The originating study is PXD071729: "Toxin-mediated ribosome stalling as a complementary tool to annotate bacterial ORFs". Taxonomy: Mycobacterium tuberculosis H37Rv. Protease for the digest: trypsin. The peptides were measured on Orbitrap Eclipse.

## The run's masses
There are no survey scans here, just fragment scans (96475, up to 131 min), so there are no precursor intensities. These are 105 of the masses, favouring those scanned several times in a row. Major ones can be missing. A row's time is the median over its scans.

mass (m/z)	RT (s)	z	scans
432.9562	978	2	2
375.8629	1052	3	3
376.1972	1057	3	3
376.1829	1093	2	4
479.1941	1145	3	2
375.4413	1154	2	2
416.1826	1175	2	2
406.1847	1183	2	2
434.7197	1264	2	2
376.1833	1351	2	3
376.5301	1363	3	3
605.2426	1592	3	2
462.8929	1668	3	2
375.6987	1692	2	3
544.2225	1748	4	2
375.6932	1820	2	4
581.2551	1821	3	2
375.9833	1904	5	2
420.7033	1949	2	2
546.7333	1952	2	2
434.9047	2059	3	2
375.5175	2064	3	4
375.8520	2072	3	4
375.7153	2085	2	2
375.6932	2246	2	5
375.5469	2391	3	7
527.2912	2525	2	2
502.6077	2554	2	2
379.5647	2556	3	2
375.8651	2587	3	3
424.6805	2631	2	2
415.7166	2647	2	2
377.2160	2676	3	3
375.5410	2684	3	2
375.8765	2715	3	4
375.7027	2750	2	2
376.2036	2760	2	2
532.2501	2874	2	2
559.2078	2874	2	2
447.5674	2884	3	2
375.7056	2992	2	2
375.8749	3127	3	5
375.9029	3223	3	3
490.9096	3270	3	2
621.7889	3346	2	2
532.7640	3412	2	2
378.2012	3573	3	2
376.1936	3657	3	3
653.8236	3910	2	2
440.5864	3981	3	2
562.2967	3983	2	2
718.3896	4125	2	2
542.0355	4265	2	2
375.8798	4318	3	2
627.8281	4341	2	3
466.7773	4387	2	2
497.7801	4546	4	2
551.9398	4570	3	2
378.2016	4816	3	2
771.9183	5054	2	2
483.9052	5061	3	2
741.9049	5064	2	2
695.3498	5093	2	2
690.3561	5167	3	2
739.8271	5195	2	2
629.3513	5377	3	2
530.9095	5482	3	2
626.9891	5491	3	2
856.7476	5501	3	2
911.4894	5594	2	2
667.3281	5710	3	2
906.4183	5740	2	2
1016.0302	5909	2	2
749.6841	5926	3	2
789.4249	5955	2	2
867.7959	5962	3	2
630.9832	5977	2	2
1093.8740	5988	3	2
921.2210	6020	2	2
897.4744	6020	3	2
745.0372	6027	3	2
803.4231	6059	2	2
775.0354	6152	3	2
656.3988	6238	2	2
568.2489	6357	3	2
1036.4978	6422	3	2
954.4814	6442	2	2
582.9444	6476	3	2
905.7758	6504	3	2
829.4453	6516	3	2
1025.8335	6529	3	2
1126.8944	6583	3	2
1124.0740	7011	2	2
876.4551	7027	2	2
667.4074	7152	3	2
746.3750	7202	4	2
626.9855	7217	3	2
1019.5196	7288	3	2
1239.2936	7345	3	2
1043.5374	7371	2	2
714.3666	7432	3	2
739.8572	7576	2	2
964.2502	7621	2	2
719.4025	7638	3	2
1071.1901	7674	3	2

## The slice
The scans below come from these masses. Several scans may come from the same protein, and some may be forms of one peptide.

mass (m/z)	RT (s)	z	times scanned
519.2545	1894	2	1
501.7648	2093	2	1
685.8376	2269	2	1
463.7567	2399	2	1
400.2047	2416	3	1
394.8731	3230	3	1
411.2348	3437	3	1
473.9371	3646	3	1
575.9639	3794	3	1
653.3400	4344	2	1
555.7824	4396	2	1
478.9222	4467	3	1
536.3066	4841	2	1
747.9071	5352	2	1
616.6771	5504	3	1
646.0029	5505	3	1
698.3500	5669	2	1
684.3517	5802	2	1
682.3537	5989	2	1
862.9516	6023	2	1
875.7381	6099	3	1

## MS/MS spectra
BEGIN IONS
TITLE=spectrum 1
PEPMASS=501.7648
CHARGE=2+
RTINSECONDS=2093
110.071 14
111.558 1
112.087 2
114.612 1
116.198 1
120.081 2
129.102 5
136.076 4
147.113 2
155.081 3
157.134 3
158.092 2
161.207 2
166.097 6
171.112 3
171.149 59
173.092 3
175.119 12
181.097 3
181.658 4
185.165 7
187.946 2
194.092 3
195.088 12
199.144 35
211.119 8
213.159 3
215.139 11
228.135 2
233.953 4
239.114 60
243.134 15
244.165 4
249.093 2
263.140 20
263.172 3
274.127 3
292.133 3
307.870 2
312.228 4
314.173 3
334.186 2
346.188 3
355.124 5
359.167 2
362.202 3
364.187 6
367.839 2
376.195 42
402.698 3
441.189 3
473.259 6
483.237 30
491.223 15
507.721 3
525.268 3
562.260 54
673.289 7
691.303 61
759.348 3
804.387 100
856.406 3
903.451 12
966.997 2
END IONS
Identified fragments: y1 +R at 175.12; y4 +GGS at 376.20; y5 +D at 491.22; y6 +A at 562.26; y7 +E at 691.30; y8 +I at 804.39; y8^2 at 402.70; y9 +V at 903.45; b2 +VV at 199.14; b3 +I at 312.23; y1-NH3 at 158.09; y4-NH3 at 359.17; y7-H2O at 673.29; a2 at 171.15; int(VI-CO) at 185.17; int(VI) at 213.16; int(IE-CO) at 215.14; int(IE) at 243.13; int(IEA) at 314.17; immonium R-NH3 at 112.09
Proposed sequence: VVIEADGGSR
Certainty: 99%
From: Bifunctional protein Rv2228c (Rv2228c, P9WLH5)

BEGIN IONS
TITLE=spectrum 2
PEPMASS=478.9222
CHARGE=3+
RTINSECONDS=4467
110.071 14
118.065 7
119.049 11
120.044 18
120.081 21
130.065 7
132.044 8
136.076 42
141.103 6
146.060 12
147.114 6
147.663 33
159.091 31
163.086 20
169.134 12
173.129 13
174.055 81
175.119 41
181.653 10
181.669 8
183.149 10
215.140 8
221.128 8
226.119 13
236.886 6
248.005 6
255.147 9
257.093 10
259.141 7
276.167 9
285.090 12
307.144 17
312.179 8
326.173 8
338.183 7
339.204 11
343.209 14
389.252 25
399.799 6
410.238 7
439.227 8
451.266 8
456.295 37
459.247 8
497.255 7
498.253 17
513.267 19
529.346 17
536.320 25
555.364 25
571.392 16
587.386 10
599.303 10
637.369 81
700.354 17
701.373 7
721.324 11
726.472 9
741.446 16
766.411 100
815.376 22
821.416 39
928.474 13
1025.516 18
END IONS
Identified fragments: y1 +R at 175.12; y2 +H at 312.18; y3 +W at 498.25; y4 +T at 599.30; y5 +T at 700.35; y6 +D at 815.38; y7 +L at 928.47; y8 +P at 1025.52; y8^2 at 513.27; b3 +APG at 226.12; b5 +AL at 410.24; a2 at 141.10; int(PLD) at 326.17; int(PGAL) at 339.20; immonium H at 110.07; immonium W at 159.09
Proposed sequence: APGALPLDTTWHR
Certainty: 99%
From: Glucosyl-3-phosphoglycerate synthase (gpgS, P9WMW9)

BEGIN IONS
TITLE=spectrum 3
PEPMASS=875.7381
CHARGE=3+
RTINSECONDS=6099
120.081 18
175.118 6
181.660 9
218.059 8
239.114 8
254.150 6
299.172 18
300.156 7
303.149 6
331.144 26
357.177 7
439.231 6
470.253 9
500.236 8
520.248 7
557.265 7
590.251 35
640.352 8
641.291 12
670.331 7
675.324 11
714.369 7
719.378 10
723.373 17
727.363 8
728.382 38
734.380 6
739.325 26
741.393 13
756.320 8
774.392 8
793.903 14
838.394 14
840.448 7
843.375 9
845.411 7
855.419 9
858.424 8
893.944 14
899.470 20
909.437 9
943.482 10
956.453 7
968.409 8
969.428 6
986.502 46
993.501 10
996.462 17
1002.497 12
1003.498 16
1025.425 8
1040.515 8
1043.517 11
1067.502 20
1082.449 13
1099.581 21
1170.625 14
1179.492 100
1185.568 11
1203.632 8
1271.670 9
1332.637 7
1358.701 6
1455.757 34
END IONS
Identified fragments: y1 +R at 175.12; y3 +YT at 439.23; y5 +SD at 641.29; y6 +D at 756.32; y8 +PD at 968.41; y9 +G at 1025.43; y10 +G at 1082.45; y11 +P at 1179.49; y11^2 at 590.25; b2 +C(cam)G at 218.06; b3 +I at 331.14; b9 at 843.38; b10 +L at 956.45; b12 +TQ at 1185.57; b13 +F at 1332.64; a3 at 303.15; immonium F at 120.08
Proposed sequence: C(cam)GIPDSGVGLTQFLPGGPDDSDYTR isolated at M+1
Certainty: 99%
From: Glucosyl-3-phosphoglycerate synthase (gpgS, P9WMW9)

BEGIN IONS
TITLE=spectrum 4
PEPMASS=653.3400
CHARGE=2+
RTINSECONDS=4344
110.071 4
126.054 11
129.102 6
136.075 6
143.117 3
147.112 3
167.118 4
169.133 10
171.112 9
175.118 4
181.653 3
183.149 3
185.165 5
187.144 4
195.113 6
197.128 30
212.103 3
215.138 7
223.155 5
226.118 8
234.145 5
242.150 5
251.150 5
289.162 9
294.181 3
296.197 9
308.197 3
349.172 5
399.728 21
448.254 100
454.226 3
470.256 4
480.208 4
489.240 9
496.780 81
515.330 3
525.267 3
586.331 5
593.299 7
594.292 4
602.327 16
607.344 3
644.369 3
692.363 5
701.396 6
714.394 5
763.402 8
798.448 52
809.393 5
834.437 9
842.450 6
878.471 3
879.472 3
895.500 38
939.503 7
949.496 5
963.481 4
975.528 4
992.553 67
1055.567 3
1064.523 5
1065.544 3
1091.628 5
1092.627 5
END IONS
Identified fragments: y1 +K at 147.11; y2 +S at 234.15; y3 +D at 349.17; y4 +M at 480.21; y5 +L at 593.30; y6 +V at 692.36; y7 +A at 763.40; y8 +A at 834.44; y9 +E at 963.48; y10 +T at 1064.52; b2 +LG at 171.11; b3 +A at 242.15; y1-H2O at 129.10; b5-H2O at 454.23; b6-H2O at 525.27; b10-H2O at 939.50; a2 at 143.12
Proposed sequence: LGATEAAVLMDSK
Certainty: 90%
From: Bifunctional protein Rv2228c (Rv2228c, P9WLH5)
Probably mixed in: LTVPPPVIAENR, 2+, precursor 653.38. Ions: y1 at 175.12; b2 at 215.14; y2 at 289.16; y4 at 489.24; y5 at 602.33; y6 at 701.40; y7 at 798.45; y8 at 895.50; y9 at 992.55

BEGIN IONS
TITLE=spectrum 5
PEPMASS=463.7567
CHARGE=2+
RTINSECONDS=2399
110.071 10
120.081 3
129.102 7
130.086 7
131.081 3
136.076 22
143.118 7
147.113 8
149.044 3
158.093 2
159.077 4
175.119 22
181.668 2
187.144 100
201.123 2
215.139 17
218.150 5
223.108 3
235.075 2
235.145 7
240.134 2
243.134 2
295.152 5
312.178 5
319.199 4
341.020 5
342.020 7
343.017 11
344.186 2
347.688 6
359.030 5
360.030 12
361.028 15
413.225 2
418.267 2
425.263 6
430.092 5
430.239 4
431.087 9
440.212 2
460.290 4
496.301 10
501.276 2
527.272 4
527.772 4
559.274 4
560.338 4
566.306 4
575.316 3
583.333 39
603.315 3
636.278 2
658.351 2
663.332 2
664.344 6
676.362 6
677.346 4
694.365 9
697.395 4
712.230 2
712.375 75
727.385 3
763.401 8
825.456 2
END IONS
Identified fragments: y1 +R at 175.12; y2 +H at 312.18; y3 +L at 425.26; y4 +A at 496.30; y5 +S at 583.33; y6 +E at 712.38; y7 +L at 825.46; b2 +TL at 215.14; b3 +E at 344.19; y1-NH3 at 158.09; y2-NH3 at 295.15; y5-NH3 at 566.31; y6-H2O at 694.37; y6-H2O^2 at 347.69; a2 at 187.14; int(SA-CO) at 131.08; int(SA) at 159.08; int(LE) at 243.13; immonium H at 110.07
Proposed sequence: TLESALHR
Certainty: 99%
From: Ribonuclease HII (rnhB, P9WH01)

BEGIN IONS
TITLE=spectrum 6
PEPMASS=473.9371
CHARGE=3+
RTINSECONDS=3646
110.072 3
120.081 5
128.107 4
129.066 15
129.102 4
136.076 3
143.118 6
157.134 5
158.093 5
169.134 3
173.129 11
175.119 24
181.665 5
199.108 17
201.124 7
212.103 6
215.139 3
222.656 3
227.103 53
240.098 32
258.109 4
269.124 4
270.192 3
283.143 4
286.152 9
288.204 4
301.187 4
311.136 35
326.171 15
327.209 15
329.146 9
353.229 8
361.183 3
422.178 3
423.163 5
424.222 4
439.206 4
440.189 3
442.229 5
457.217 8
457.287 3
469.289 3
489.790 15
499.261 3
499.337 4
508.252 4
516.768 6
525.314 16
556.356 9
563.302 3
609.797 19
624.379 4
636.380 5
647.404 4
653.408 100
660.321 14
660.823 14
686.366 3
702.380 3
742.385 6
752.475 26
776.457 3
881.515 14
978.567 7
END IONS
Identified fragments: y3 +PGK at 301.19; y4 +R at 457.29; y5 +V at 556.36; y6 +P at 653.41; y6^2 at 327.21; y7 +V at 752.48; y8 +E at 881.52; y9 +P at 978.57; y9^2 at 489.79; b2 +EQ at 258.11; b3 +A at 329.15; b4 +L at 442.23; y1-H2O at 129.10; y6-NH3 at 636.38; b2-H2O at 240.10; b3-H2O at 311.14; b4-H2O at 424.22; int(PE-CO) at 199.11; int(PE) at 227.10; int(PEV) at 326.17; int(PVR) at 353.23
Proposed sequence: EQALPEVPVRPGK
Certainty: 99%
From: Glucosyl-3-phosphoglycerate synthase (gpgS, P9WMW9)

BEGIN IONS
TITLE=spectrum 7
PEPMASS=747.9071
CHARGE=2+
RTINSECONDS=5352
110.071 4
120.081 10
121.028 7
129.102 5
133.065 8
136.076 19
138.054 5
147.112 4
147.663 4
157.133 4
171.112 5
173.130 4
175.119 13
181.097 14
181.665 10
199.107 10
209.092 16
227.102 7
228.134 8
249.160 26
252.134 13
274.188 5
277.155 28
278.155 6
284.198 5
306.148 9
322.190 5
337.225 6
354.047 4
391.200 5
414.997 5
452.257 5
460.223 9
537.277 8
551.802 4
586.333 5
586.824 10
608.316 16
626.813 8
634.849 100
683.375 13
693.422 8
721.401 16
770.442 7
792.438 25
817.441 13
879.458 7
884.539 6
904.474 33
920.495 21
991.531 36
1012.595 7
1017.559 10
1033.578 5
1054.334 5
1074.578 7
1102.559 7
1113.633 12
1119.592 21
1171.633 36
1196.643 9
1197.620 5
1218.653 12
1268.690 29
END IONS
Identified fragments: y1 +R at 175.12; y2 +F at 322.19; y4 +SQ at 537.28; y5 +A at 608.32; y6 +L at 721.40; y7 +A at 792.44; y8 +Q at 920.50; y9 +A at 991.53; y10 +Q at 1119.59; y11 +V at 1218.65; b2 +LY at 277.16; y10-NH3 at 1102.56; a2 at 249.16; int(YVQ) at 391.20; immonium F at 120.08; immonium Y at 136.08
Proposed sequence: LYVQAQALASQFR
Certainty: 99%
From: Bifunctional protein Rv2228c (Rv2228c, P9WLH5)

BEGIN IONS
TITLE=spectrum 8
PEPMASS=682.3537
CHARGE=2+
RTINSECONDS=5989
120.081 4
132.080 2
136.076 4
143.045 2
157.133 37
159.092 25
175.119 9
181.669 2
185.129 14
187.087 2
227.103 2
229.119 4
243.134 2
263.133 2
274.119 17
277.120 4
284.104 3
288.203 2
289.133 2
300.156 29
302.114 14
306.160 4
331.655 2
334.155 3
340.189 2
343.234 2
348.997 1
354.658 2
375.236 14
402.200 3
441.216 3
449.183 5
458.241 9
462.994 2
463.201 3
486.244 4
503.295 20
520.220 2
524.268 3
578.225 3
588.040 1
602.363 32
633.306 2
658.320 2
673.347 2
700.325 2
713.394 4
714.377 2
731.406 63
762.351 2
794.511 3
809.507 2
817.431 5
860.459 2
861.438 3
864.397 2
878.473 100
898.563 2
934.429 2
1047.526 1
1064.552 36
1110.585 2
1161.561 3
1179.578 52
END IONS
Identified fragments: y1 +R at 175.12; y2 +I at 288.20; y3 +S at 375.24; y4 +Q at 503.30; y5 +V at 602.36; y6 +E at 731.41; y7 +F at 878.47; y8 +W at 1064.55; y9 +D at 1179.58; b2 +AL at 185.13; b3 +D at 300.16; b5 +WF at 633.31; b6 +E at 762.35; y6-H2O at 713.39; y6-NH3 at 714.38; y7-H2O at 860.46; y8-NH3 at 1047.53; y8-NH3^2 at 524.27; y9-H2O at 1161.56; a2 at 157.13; precursor-H2O^2 at 673.35; int(LD) at 229.12; int(DW-CO) at 274.12; int(FE) at 277.12; int(DW) at 302.11; int(WF-CO) at 306.16; int(WF) at 334.16; int(DWF) at 449.18; int(WFE) at 463.20; int(DWFE) at 578.23; immonium F at 120.08; immonium W at 159.09
Proposed sequence: ALDWFEVQSIR
Certainty: 99%
From: Conserved protein (Rv1498A, I6XY36)

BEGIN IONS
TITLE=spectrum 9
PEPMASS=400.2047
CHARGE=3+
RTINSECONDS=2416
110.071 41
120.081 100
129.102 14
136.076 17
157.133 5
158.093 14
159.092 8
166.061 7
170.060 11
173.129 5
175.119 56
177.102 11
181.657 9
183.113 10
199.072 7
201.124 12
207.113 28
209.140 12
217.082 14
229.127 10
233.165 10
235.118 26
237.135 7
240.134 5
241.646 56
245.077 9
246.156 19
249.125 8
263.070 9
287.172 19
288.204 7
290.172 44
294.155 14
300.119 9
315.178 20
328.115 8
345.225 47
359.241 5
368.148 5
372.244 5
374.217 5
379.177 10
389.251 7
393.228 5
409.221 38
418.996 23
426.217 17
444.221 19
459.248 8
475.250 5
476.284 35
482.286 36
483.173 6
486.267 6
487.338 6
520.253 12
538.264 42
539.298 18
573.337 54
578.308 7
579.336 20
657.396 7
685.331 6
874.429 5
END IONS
Identified fragments: y1 +R at 175.12; y3 +GM(ox) at 379.18; b3 +GVH at 294.16; b4 +V at 393.23; b6 +AN at 578.31; y1-NH3 at 158.09; y3-CH4SO at 315.18; y8-H2O^2 at 444.22; a2 at 129.10; immonium H at 110.07
Proposed sequence: GVHVANIEGM(ox)R
Certainty: 95%
From: Ribonuclease HII (rnhB, P9WH01)

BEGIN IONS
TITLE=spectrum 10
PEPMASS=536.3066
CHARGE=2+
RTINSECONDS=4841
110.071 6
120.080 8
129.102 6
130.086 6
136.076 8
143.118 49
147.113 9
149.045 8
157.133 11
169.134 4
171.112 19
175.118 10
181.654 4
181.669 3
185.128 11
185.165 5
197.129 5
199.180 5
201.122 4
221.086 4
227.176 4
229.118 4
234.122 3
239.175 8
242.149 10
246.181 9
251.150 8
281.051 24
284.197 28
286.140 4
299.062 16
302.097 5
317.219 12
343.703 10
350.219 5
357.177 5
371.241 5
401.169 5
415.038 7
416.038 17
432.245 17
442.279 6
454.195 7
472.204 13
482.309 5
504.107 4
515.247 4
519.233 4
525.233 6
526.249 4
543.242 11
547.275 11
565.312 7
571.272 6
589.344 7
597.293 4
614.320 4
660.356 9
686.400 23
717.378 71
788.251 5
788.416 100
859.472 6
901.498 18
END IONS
Identified fragments: y1 +K at 147.11; y2 +V at 246.18; y3 +A at 317.22; y4 +D at 432.25; y5 +D at 547.28; y6 +L at 660.36; y7 +G at 717.38; y8 +A at 788.42; y9 +I at 901.50; b2 +GL at 171.11; b3 +I at 284.20; y1-H2O at 129.10; y1-NH3 at 130.09; a2 at 143.12; int(IA-CO) at 157.13; int(IA) at 185.13; int(LI-CO) at 199.18; int(LD-CO) at 201.12; int(LI) at 227.18; int(LD) at 229.12; int(IAG) at 242.15; int(GLD) at 286.14; int(DDA) at 302.10; int(AGLD) at 357.18; int(GLDD) at 401.17
Proposed sequence: GLIAGLDDAVK
Certainty: 99%
From: Bifunctional protein Rv2228c (Rv2228c, P9WLH5)

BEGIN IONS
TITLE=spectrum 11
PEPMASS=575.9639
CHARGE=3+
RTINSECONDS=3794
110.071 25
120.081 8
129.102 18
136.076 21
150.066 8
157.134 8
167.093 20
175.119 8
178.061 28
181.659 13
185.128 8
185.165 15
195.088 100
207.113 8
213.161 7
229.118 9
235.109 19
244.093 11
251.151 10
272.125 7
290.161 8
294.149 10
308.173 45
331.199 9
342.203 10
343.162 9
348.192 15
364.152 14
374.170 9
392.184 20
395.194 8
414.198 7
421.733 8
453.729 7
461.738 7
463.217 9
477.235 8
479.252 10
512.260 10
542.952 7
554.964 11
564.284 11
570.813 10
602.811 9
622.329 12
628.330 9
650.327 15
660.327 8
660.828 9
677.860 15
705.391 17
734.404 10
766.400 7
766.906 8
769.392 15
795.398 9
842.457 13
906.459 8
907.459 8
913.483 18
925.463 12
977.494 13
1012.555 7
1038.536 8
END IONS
Identified fragments: y2 +M(ox)K at 294.15; y3 +T at 395.19; y5 +QV at 622.33; y6 +F at 769.39; y7 +H at 906.46; y7^2 at 453.73; y8 +A at 977.49; y11^2 +GAV at 602.81; y12^2 +D at 660.33; y14^2 +LV at 766.40; b2 +GH at 195.09; b3 +L at 308.17; b7 at 650.33; b10^2 +VAH at 479.25; y1-H2O at 129.10; y3-CH4SO at 331.20; y4-NH3 at 477.24; y6-CH4SO at 705.39; y7-CH4SO at 842.46; y7-CH4SO^2 at 421.73; y9-CH4SO at 1012.56; y11-CH4SO^2 at 570.81; y12-CH4SO^2 at 628.33; y14-CH4SO^2 at 734.40; b3-H2O at 290.16; a2 at 167.09; int(DGA) at 244.09; int(VDG) at 272.13; int(VDGA) at 343.16; int(HFQV) at 512.26; immonium H at 110.07; immonium F at 120.08; y12^2 M+1 at 660.83; y14^2 M+1 at 766.91; y7 M+1 at 907.46
Proposed sequence: GHLVDGAVAHFQVTM(ox)K
Certainty: 99%
From: Conserved protein (Rv1498A, I6XY36)

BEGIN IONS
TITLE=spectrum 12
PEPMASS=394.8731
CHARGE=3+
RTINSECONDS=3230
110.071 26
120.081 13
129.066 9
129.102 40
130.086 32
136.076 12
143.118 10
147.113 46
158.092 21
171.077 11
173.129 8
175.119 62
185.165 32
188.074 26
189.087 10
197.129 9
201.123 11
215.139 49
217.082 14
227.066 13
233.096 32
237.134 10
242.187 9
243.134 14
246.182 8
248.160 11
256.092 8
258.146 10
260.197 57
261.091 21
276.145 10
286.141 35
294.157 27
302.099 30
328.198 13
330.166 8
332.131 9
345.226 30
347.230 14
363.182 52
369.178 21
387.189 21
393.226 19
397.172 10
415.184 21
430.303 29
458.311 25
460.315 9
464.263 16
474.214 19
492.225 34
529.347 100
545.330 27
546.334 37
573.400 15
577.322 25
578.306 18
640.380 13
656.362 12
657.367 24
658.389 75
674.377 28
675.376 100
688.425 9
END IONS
Relative to scan 9, this peptide measures about 15.99 Da lighter. Shared peaks include scan 9's b3, b4, b6 and y1. Moved by the same mass: scan 9's y3 to 363.18.
Identified fragments: y1 +R at 175.12; y3 +GM at 363.18; y4 +E at 492.23; b3 +GVH at 294.16; b4 +V at 393.23; b5 +A at 464.26; b6 +N at 578.31; y1-NH3 at 158.09; y4-H2O at 474.21; y7-NH3^2 at 387.19; b3-H2O at 276.15; a2 at 129.10; immonium H at 110.07
Proposed sequence: GVHVANIEGMR
Certainty: 99%
From: Ribonuclease HII (rnhB, P9WH01)
Probably mixed in: IEDGLLK, 2+, precursor 394.23. Ions: y1 at 147.11; b2 at 243.13; y2 at 260.20; b4 at 415.18; y4 at 430.30; y5 at 545.33; y6 at 674.38

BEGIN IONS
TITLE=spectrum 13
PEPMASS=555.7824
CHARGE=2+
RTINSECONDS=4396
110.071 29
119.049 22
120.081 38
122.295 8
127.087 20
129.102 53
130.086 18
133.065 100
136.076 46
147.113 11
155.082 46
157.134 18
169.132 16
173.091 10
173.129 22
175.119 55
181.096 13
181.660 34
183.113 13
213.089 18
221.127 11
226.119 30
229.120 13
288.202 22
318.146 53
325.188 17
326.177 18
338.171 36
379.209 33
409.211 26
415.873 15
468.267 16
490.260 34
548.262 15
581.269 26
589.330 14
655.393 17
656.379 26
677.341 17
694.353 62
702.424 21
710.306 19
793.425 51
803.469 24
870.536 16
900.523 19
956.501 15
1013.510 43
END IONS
Identified fragments: y1 +R at 175.12; y3 +GF at 379.21; y5 +SD at 581.27; y6 +L at 694.35; y7 +V at 793.43; y9 +GY at 1013.51; b2 +PG at 155.08; b3 +Y at 318.15; a2 at 127.09; immonium F at 120.08; immonium Y at 136.08
Proposed sequence: PGYVLSDGFR
Certainty: 99%
From: Ribonuclease HII (rnhB, P9WH01)

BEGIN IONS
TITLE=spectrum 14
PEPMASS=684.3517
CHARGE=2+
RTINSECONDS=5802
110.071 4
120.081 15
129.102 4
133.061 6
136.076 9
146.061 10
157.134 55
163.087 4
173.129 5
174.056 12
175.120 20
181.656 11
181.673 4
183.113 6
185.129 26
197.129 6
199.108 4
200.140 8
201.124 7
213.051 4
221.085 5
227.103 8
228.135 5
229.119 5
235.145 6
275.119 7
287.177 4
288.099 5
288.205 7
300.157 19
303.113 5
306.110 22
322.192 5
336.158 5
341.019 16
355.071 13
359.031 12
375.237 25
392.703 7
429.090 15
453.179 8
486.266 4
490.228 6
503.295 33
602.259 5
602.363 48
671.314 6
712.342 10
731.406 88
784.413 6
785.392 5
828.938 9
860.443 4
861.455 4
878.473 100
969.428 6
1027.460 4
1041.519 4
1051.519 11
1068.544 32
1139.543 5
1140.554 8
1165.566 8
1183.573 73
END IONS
Compared with scan 8, this peptide measures about 4.00 Da heavier. Shared peaks include scan 8's b3, y1, y2, y3, y4, y5, y6 and y7. Shifted by that mass: that scan's y8 to 1068.54, y9 to 1183.57.
Identified fragments: y1 +R at 175.12; y2 +I at 288.21; y3 +S at 375.24; y4 +Q at 503.30; y5 +V at 602.36; y6 +E at 731.41; y7 +F at 878.47; y8 +W(kyn) at 1068.54; y9 +D at 1183.57; b2 +AL at 185.13; b3 +D at 300.16; b4 +W(kyn) at 490.23; y4-NH3 at 486.27; y7-NH3 at 861.46; y8-NH3 at 1051.52; y9-H2O at 1165.57; a2 at 157.13; int(SI-CO) at 173.13; int(SI-H2O) at 183.11; int(VQ-CO) at 200.14; int(SI) at 201.12; int(VQ) at 228.14; int(LD) at 229.12; int(DW(kyn)) at 306.11; int(DW(kyn)F) at 453.18; immonium F at 120.08
Proposed sequence: ALDW(kyn)FEVQSIR
Certainty: 90%
From: Conserved protein (Rv1498A, I6XY36)

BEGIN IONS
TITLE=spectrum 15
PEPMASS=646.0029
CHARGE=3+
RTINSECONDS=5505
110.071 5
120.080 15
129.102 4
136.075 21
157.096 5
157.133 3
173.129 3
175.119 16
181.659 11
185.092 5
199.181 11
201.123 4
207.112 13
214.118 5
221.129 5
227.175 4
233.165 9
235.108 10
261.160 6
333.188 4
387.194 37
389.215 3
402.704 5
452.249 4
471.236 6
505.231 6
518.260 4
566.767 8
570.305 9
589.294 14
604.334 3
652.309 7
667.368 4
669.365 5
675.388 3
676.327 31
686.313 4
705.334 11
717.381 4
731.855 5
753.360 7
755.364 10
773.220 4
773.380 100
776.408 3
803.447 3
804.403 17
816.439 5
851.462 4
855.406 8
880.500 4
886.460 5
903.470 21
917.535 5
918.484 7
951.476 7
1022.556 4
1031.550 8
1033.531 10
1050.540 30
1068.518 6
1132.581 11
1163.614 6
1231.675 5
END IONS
Identified fragments: y1 +R at 175.12; y3 +VD at 389.22; y4 +E at 518.26; y5 +A at 589.29; y6 +S at 676.33; y7 +P at 773.38; y7^2 at 387.19; y8 +I at 886.46; y9 +F at 1033.53; y11 +VV at 1231.68; y15^2 at 851.46; b2 +YA at 235.11; b6 at 705.33; b7 +V at 804.40; b7^2 at 402.70; b8 +V at 903.47; b9 +F at 1050.54; b10 +I at 1163.61; y7-H2O at 755.36; a2 at 207.11; a7 at 776.41; int(PS-CO) at 157.10; int(PS) at 185.09; int(FI-CO) at 233.17; int(FI) at 261.16; int(VAYH) at 471.24; immonium H at 110.07; immonium F at 120.08; immonium Y at 136.08
Proposed sequence: YAVAYHVVFIPSAEVDR
Certainty: 99%
From: Ribonuclease HII (rnhB, P9WH01)

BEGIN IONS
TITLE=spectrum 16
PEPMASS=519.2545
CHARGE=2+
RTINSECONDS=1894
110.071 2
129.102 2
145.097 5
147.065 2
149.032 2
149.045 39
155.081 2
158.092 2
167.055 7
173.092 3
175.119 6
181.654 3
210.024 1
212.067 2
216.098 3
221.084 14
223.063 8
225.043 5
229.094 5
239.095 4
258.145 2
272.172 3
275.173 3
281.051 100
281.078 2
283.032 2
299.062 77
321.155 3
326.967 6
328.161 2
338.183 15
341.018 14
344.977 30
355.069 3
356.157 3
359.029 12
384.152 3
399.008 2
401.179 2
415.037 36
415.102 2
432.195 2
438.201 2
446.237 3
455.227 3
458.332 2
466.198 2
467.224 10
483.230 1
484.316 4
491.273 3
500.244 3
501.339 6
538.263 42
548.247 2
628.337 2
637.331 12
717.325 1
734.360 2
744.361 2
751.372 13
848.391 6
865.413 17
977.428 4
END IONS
Identified fragments: y1 +R at 175.12; y2 +Y at 338.18; y3 +E at 467.22; y4 +A at 538.26; y5 +V at 637.33; y6 +N at 751.37; y7 +N at 865.41; b2 +AT at 173.09; b4 +NN at 401.18; b5 +V at 500.24; y1-NH3 at 158.09; y2-NH3 at 321.16; y7-NH3 at 848.39; b2-H2O at 155.08; b4-NH3 at 384.15; a2 at 145.10; int(NNV) at 328.16
Proposed sequence: ATNNVAEYR
Certainty: 99%
From: Bifunctional protein Rv2228c (Rv2228c, P9WLH5)

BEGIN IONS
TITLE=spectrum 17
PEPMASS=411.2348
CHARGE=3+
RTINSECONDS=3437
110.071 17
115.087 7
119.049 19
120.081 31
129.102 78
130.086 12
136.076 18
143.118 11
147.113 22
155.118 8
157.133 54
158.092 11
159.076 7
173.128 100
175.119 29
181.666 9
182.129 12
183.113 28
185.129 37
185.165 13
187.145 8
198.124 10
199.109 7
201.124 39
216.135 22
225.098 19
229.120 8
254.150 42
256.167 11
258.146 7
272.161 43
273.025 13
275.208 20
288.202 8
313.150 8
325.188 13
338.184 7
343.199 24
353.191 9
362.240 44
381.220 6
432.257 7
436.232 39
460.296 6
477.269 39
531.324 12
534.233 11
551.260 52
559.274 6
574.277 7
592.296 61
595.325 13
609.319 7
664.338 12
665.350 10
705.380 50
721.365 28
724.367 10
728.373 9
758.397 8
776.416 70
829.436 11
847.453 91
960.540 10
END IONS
Identified fragments: y1 +K at 147.11; y2 +K at 275.21; y3 +S at 362.24; y4 +D at 477.27; y5 +D at 592.30; y6 +L at 705.38; y6^2 at 353.19; y7 +A at 776.42; y8 +A at 847.45; y9 +L at 960.54; b2 +IA at 185.13; b3 +S at 272.16; y1-H2O at 129.10; y1-NH3 at 130.09; y8-H2O at 829.44; b3-H2O at 254.15; a2 at 157.13; int(AS) at 159.08; int(SL-CO) at 173.13; int(SL-H2O) at 183.11; int(SK-H2O) at 198.12; int(SL) at 201.12; int(SK) at 216.14; int(LD) at 229.12; int(LAA) at 256.17; int(ASLA) at 343.20
Proposed sequence: IASLAALDDSKK
Certainty: 99%
From: Ribonuclease HII (rnhB, P9WH01)

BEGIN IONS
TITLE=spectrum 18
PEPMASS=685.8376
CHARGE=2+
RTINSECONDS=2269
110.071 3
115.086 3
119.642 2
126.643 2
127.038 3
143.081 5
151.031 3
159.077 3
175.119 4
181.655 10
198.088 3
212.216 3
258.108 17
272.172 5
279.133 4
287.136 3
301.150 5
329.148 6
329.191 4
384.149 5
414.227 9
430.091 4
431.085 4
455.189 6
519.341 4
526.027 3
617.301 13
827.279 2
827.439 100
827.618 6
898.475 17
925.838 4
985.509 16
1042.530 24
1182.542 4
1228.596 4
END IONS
Identified fragments: y1 +R at 175.12; y2 +P at 272.17; y3 +G at 329.19; y7 at 617.30; y9 +PL at 827.44; y9^2 at 414.23; y10 +A at 898.48; y11 +S at 985.51; y12 +G at 1042.53; y14 +DA at 1228.60; b2 +AA at 143.08; b3 +D at 258.11; b4 +A at 329.15; b6-H2O at 455.19; a2 at 115.09; a4 at 301.15; int(SA) at 159.08; int(AGSA) at 287.14
Proposed sequence: AADAGSAPLGGSSGPR
Certainty: 99%
From: Possible transposase (Rv3386, O50413)

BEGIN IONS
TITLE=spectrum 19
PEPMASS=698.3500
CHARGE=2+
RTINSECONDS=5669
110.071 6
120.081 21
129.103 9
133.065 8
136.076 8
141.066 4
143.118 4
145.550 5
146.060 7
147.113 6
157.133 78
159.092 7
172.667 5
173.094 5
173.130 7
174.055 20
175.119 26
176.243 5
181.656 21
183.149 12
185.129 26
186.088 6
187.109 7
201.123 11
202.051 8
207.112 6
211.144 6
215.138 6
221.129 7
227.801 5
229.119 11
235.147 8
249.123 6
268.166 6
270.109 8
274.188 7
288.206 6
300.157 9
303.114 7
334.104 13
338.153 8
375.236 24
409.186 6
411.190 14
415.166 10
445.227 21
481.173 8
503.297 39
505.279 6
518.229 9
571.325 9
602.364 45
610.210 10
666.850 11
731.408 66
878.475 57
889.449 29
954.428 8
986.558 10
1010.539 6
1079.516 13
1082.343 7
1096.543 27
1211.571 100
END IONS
Compared with scan 8, this peptide measures about 31.99 Da heavier. The peaks in common include scan 8's b3, y1, y2, y3, y4, y5, y6 and y7. Shifted by that mass: that scan's y8 to 1096.54, y9 to 1211.57.
Identified fragments: y1 +R at 175.12; y2 +I at 288.21; y3 +S at 375.24; y4 +Q at 503.30; y5 +V at 602.36; y6 +E at 731.41; y7 +F at 878.48; y8 +W(diox) at 1096.54; y9 +D at 1211.57; b2 +AL at 185.13; b3 +D at 300.16; b4 +W(diox) at 518.23; y8-NH3 at 1079.52; a2 at 157.13; int(SI-CO) at 173.13; int(SI) at 201.12; int(LD) at 229.12; int(DW(diox)) at 334.10; int(DW(diox)F) at 481.17; immonium F at 120.08; immonium W at 159.09
Proposed sequence: ALDW(diox)FEVQSIR
Certainty: 90%
From: Conserved protein (Rv1498A, I6XY36)

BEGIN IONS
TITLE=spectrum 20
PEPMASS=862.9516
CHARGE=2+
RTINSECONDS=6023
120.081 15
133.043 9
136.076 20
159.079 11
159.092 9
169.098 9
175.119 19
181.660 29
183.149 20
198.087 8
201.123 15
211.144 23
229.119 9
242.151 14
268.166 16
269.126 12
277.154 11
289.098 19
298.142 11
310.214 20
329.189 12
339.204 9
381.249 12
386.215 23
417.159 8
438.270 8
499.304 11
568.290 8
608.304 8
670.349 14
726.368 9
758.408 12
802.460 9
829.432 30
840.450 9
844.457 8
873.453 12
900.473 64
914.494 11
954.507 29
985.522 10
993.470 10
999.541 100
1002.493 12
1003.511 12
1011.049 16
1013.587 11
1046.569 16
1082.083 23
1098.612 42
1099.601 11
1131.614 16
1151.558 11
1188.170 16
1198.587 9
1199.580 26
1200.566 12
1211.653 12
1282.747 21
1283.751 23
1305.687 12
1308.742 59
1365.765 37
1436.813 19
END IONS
Identified fragments: y1 +R at 175.12; y3 +PG at 329.19; y4 +G at 386.22; y5 +L at 499.30; y7 +C(cam)V at 758.41; y8 +A at 829.43; y9 +A at 900.47; y10 +V at 999.54; y11 +V at 1098.61; y13 +PL at 1308.74; y14 +G at 1365.77; y15 +A at 1436.81; b3 +GAC(cam) at 289.10; b5 +AG at 417.16; b8 +PLV at 726.37; int(PL-CO) at 183.15; int(PL) at 211.14; int(VAA) at 242.15; int(GPL) at 268.17; int(PLV) at 310.21; int(AGPL) at 339.20; immonium C(cam) at 133.04
Proposed sequence: GAC(cam)AGPLVVAAC(cam)VLGPGR
Certainty: 99%
From: Ribonuclease HII (rnhB, P9WH01)

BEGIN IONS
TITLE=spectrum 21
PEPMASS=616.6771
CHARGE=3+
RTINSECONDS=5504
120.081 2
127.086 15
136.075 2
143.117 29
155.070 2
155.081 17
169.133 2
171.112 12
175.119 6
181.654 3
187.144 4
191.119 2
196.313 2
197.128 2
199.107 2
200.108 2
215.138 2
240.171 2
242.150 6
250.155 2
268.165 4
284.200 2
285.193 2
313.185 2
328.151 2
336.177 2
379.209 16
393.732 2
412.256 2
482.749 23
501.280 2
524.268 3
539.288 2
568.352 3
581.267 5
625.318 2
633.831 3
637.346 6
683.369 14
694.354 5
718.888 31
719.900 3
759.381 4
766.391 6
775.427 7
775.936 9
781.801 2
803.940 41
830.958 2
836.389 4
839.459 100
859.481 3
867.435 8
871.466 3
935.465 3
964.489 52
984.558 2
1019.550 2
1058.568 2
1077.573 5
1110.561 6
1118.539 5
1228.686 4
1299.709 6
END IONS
Compared with scan 13, the neutral mass is about 737.46 Da heavier. Recurring here: scan 13's y1, y3, y5 and y6.
Identified fragments: y1 +R at 175.12; y3 +GF at 379.21; y5 +SD at 581.27; y6 +L at 694.35; y10 at 1110.56; y11^2 +R at 633.83; y12^2 +V at 683.37; y13^2 +A at 718.89; y14^2 +L at 775.43; y15^2 +G at 803.94; y16^2 +A at 839.46; b2 +AV at 171.11; b3 +A at 242.15; b5 +GL at 412.26; y11-NH3^2 at 625.32; a2 at 143.12; int(AGLA) at 313.19; immonium F at 120.08; immonium Y at 136.08; y14^2 M+1 at 775.94
Proposed sequence: AVAGLAVRPGYVLSDGFR
Certainty: 99%
From: Ribonuclease HII (rnhB, P9WH01)
Probably mixed in: GPLPTEIYWR, 2+, precursor 616.33. Ions: b2 at 155.08; b3 at 268.17; y4 at 637.35; y5 at 766.39; y6 at 867.44; y7 at 964.49; y8 at 1077.57

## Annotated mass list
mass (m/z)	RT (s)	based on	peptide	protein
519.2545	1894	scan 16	ATNNVAEYR	Rv2228c
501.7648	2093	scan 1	VVIEADGGSR	Rv2228c
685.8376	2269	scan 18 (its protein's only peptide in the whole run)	AADAGSAPLGGSSGPR	Possible transposase (O50413) (rests on one peptide)
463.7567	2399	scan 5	TLESALHR	rnhB
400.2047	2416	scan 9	GVHVANIEGM(ox)R	rnhB
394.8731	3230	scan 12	GVHVANIEGMR	rnhB
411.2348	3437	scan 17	IASLAALDDSKK	rnhB
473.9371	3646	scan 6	EQALPEVPVRPGK	gpgS
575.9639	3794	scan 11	GHLVDGAVAHFQVTM(ox)K	Conserved protein (I6XY36)
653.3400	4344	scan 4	LGATEAAVLMDSK	Rv2228c
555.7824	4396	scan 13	PGYVLSDGFR	rnhB
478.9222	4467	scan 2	APGALPLDTTWHR	gpgS
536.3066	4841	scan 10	GLIAGLDDAVK	Rv2228c
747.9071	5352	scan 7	LYVQAQALASQFR	Rv2228c
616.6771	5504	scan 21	AVAGLAVRPGYVLSDGFR	rnhB
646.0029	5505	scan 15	YAVAYHVVFIPSAEVDR	rnhB
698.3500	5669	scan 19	ALDW(diox)FEVQSIR	Conserved protein (I6XY36)
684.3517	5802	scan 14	ALDW(kyn)FEVQSIR	Conserved protein (I6XY36)
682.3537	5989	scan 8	ALDWFEVQSIR	Conserved protein (I6XY36)
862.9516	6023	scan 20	GAC(cam)AGPLVVAAC(cam)VLGPGR	rnhB
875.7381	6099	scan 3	C(cam)GIPDSGVGLTQFLPGGPDDSDYTR isolated at M+1	gpgS

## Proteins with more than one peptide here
- Scans 1, 4, 7, 10 and 16: 5 peptides of Bifunctional protein Rv2228c (Rv2228c, P9WLH5). These scans cover residues 3-12, 43-75 and 95-107 of its 364 residues.
- Scans 2, 3 and 6: 3 peptides of Glucosyl-3-phosphoglycerate synthase (gpgS, P9WMW9). These scans cover residues 16-28, 102-114 and 281-305 of its 324 residues.
- Scans 5, 9, 12, 13, 15, 17, 20 and 21: 7 peptides of Ribonuclease HII (rnhB, P9WH01). These scans cover residues 22-29, 44-73, 89-105, 107-117 and 119-136 of its 264 residues.
- Scans 8, 11, 14 and 19: 2 peptides of Conserved protein (Rv1498A, I6XY36). These scans cover residues 36-62 of its 70 residues.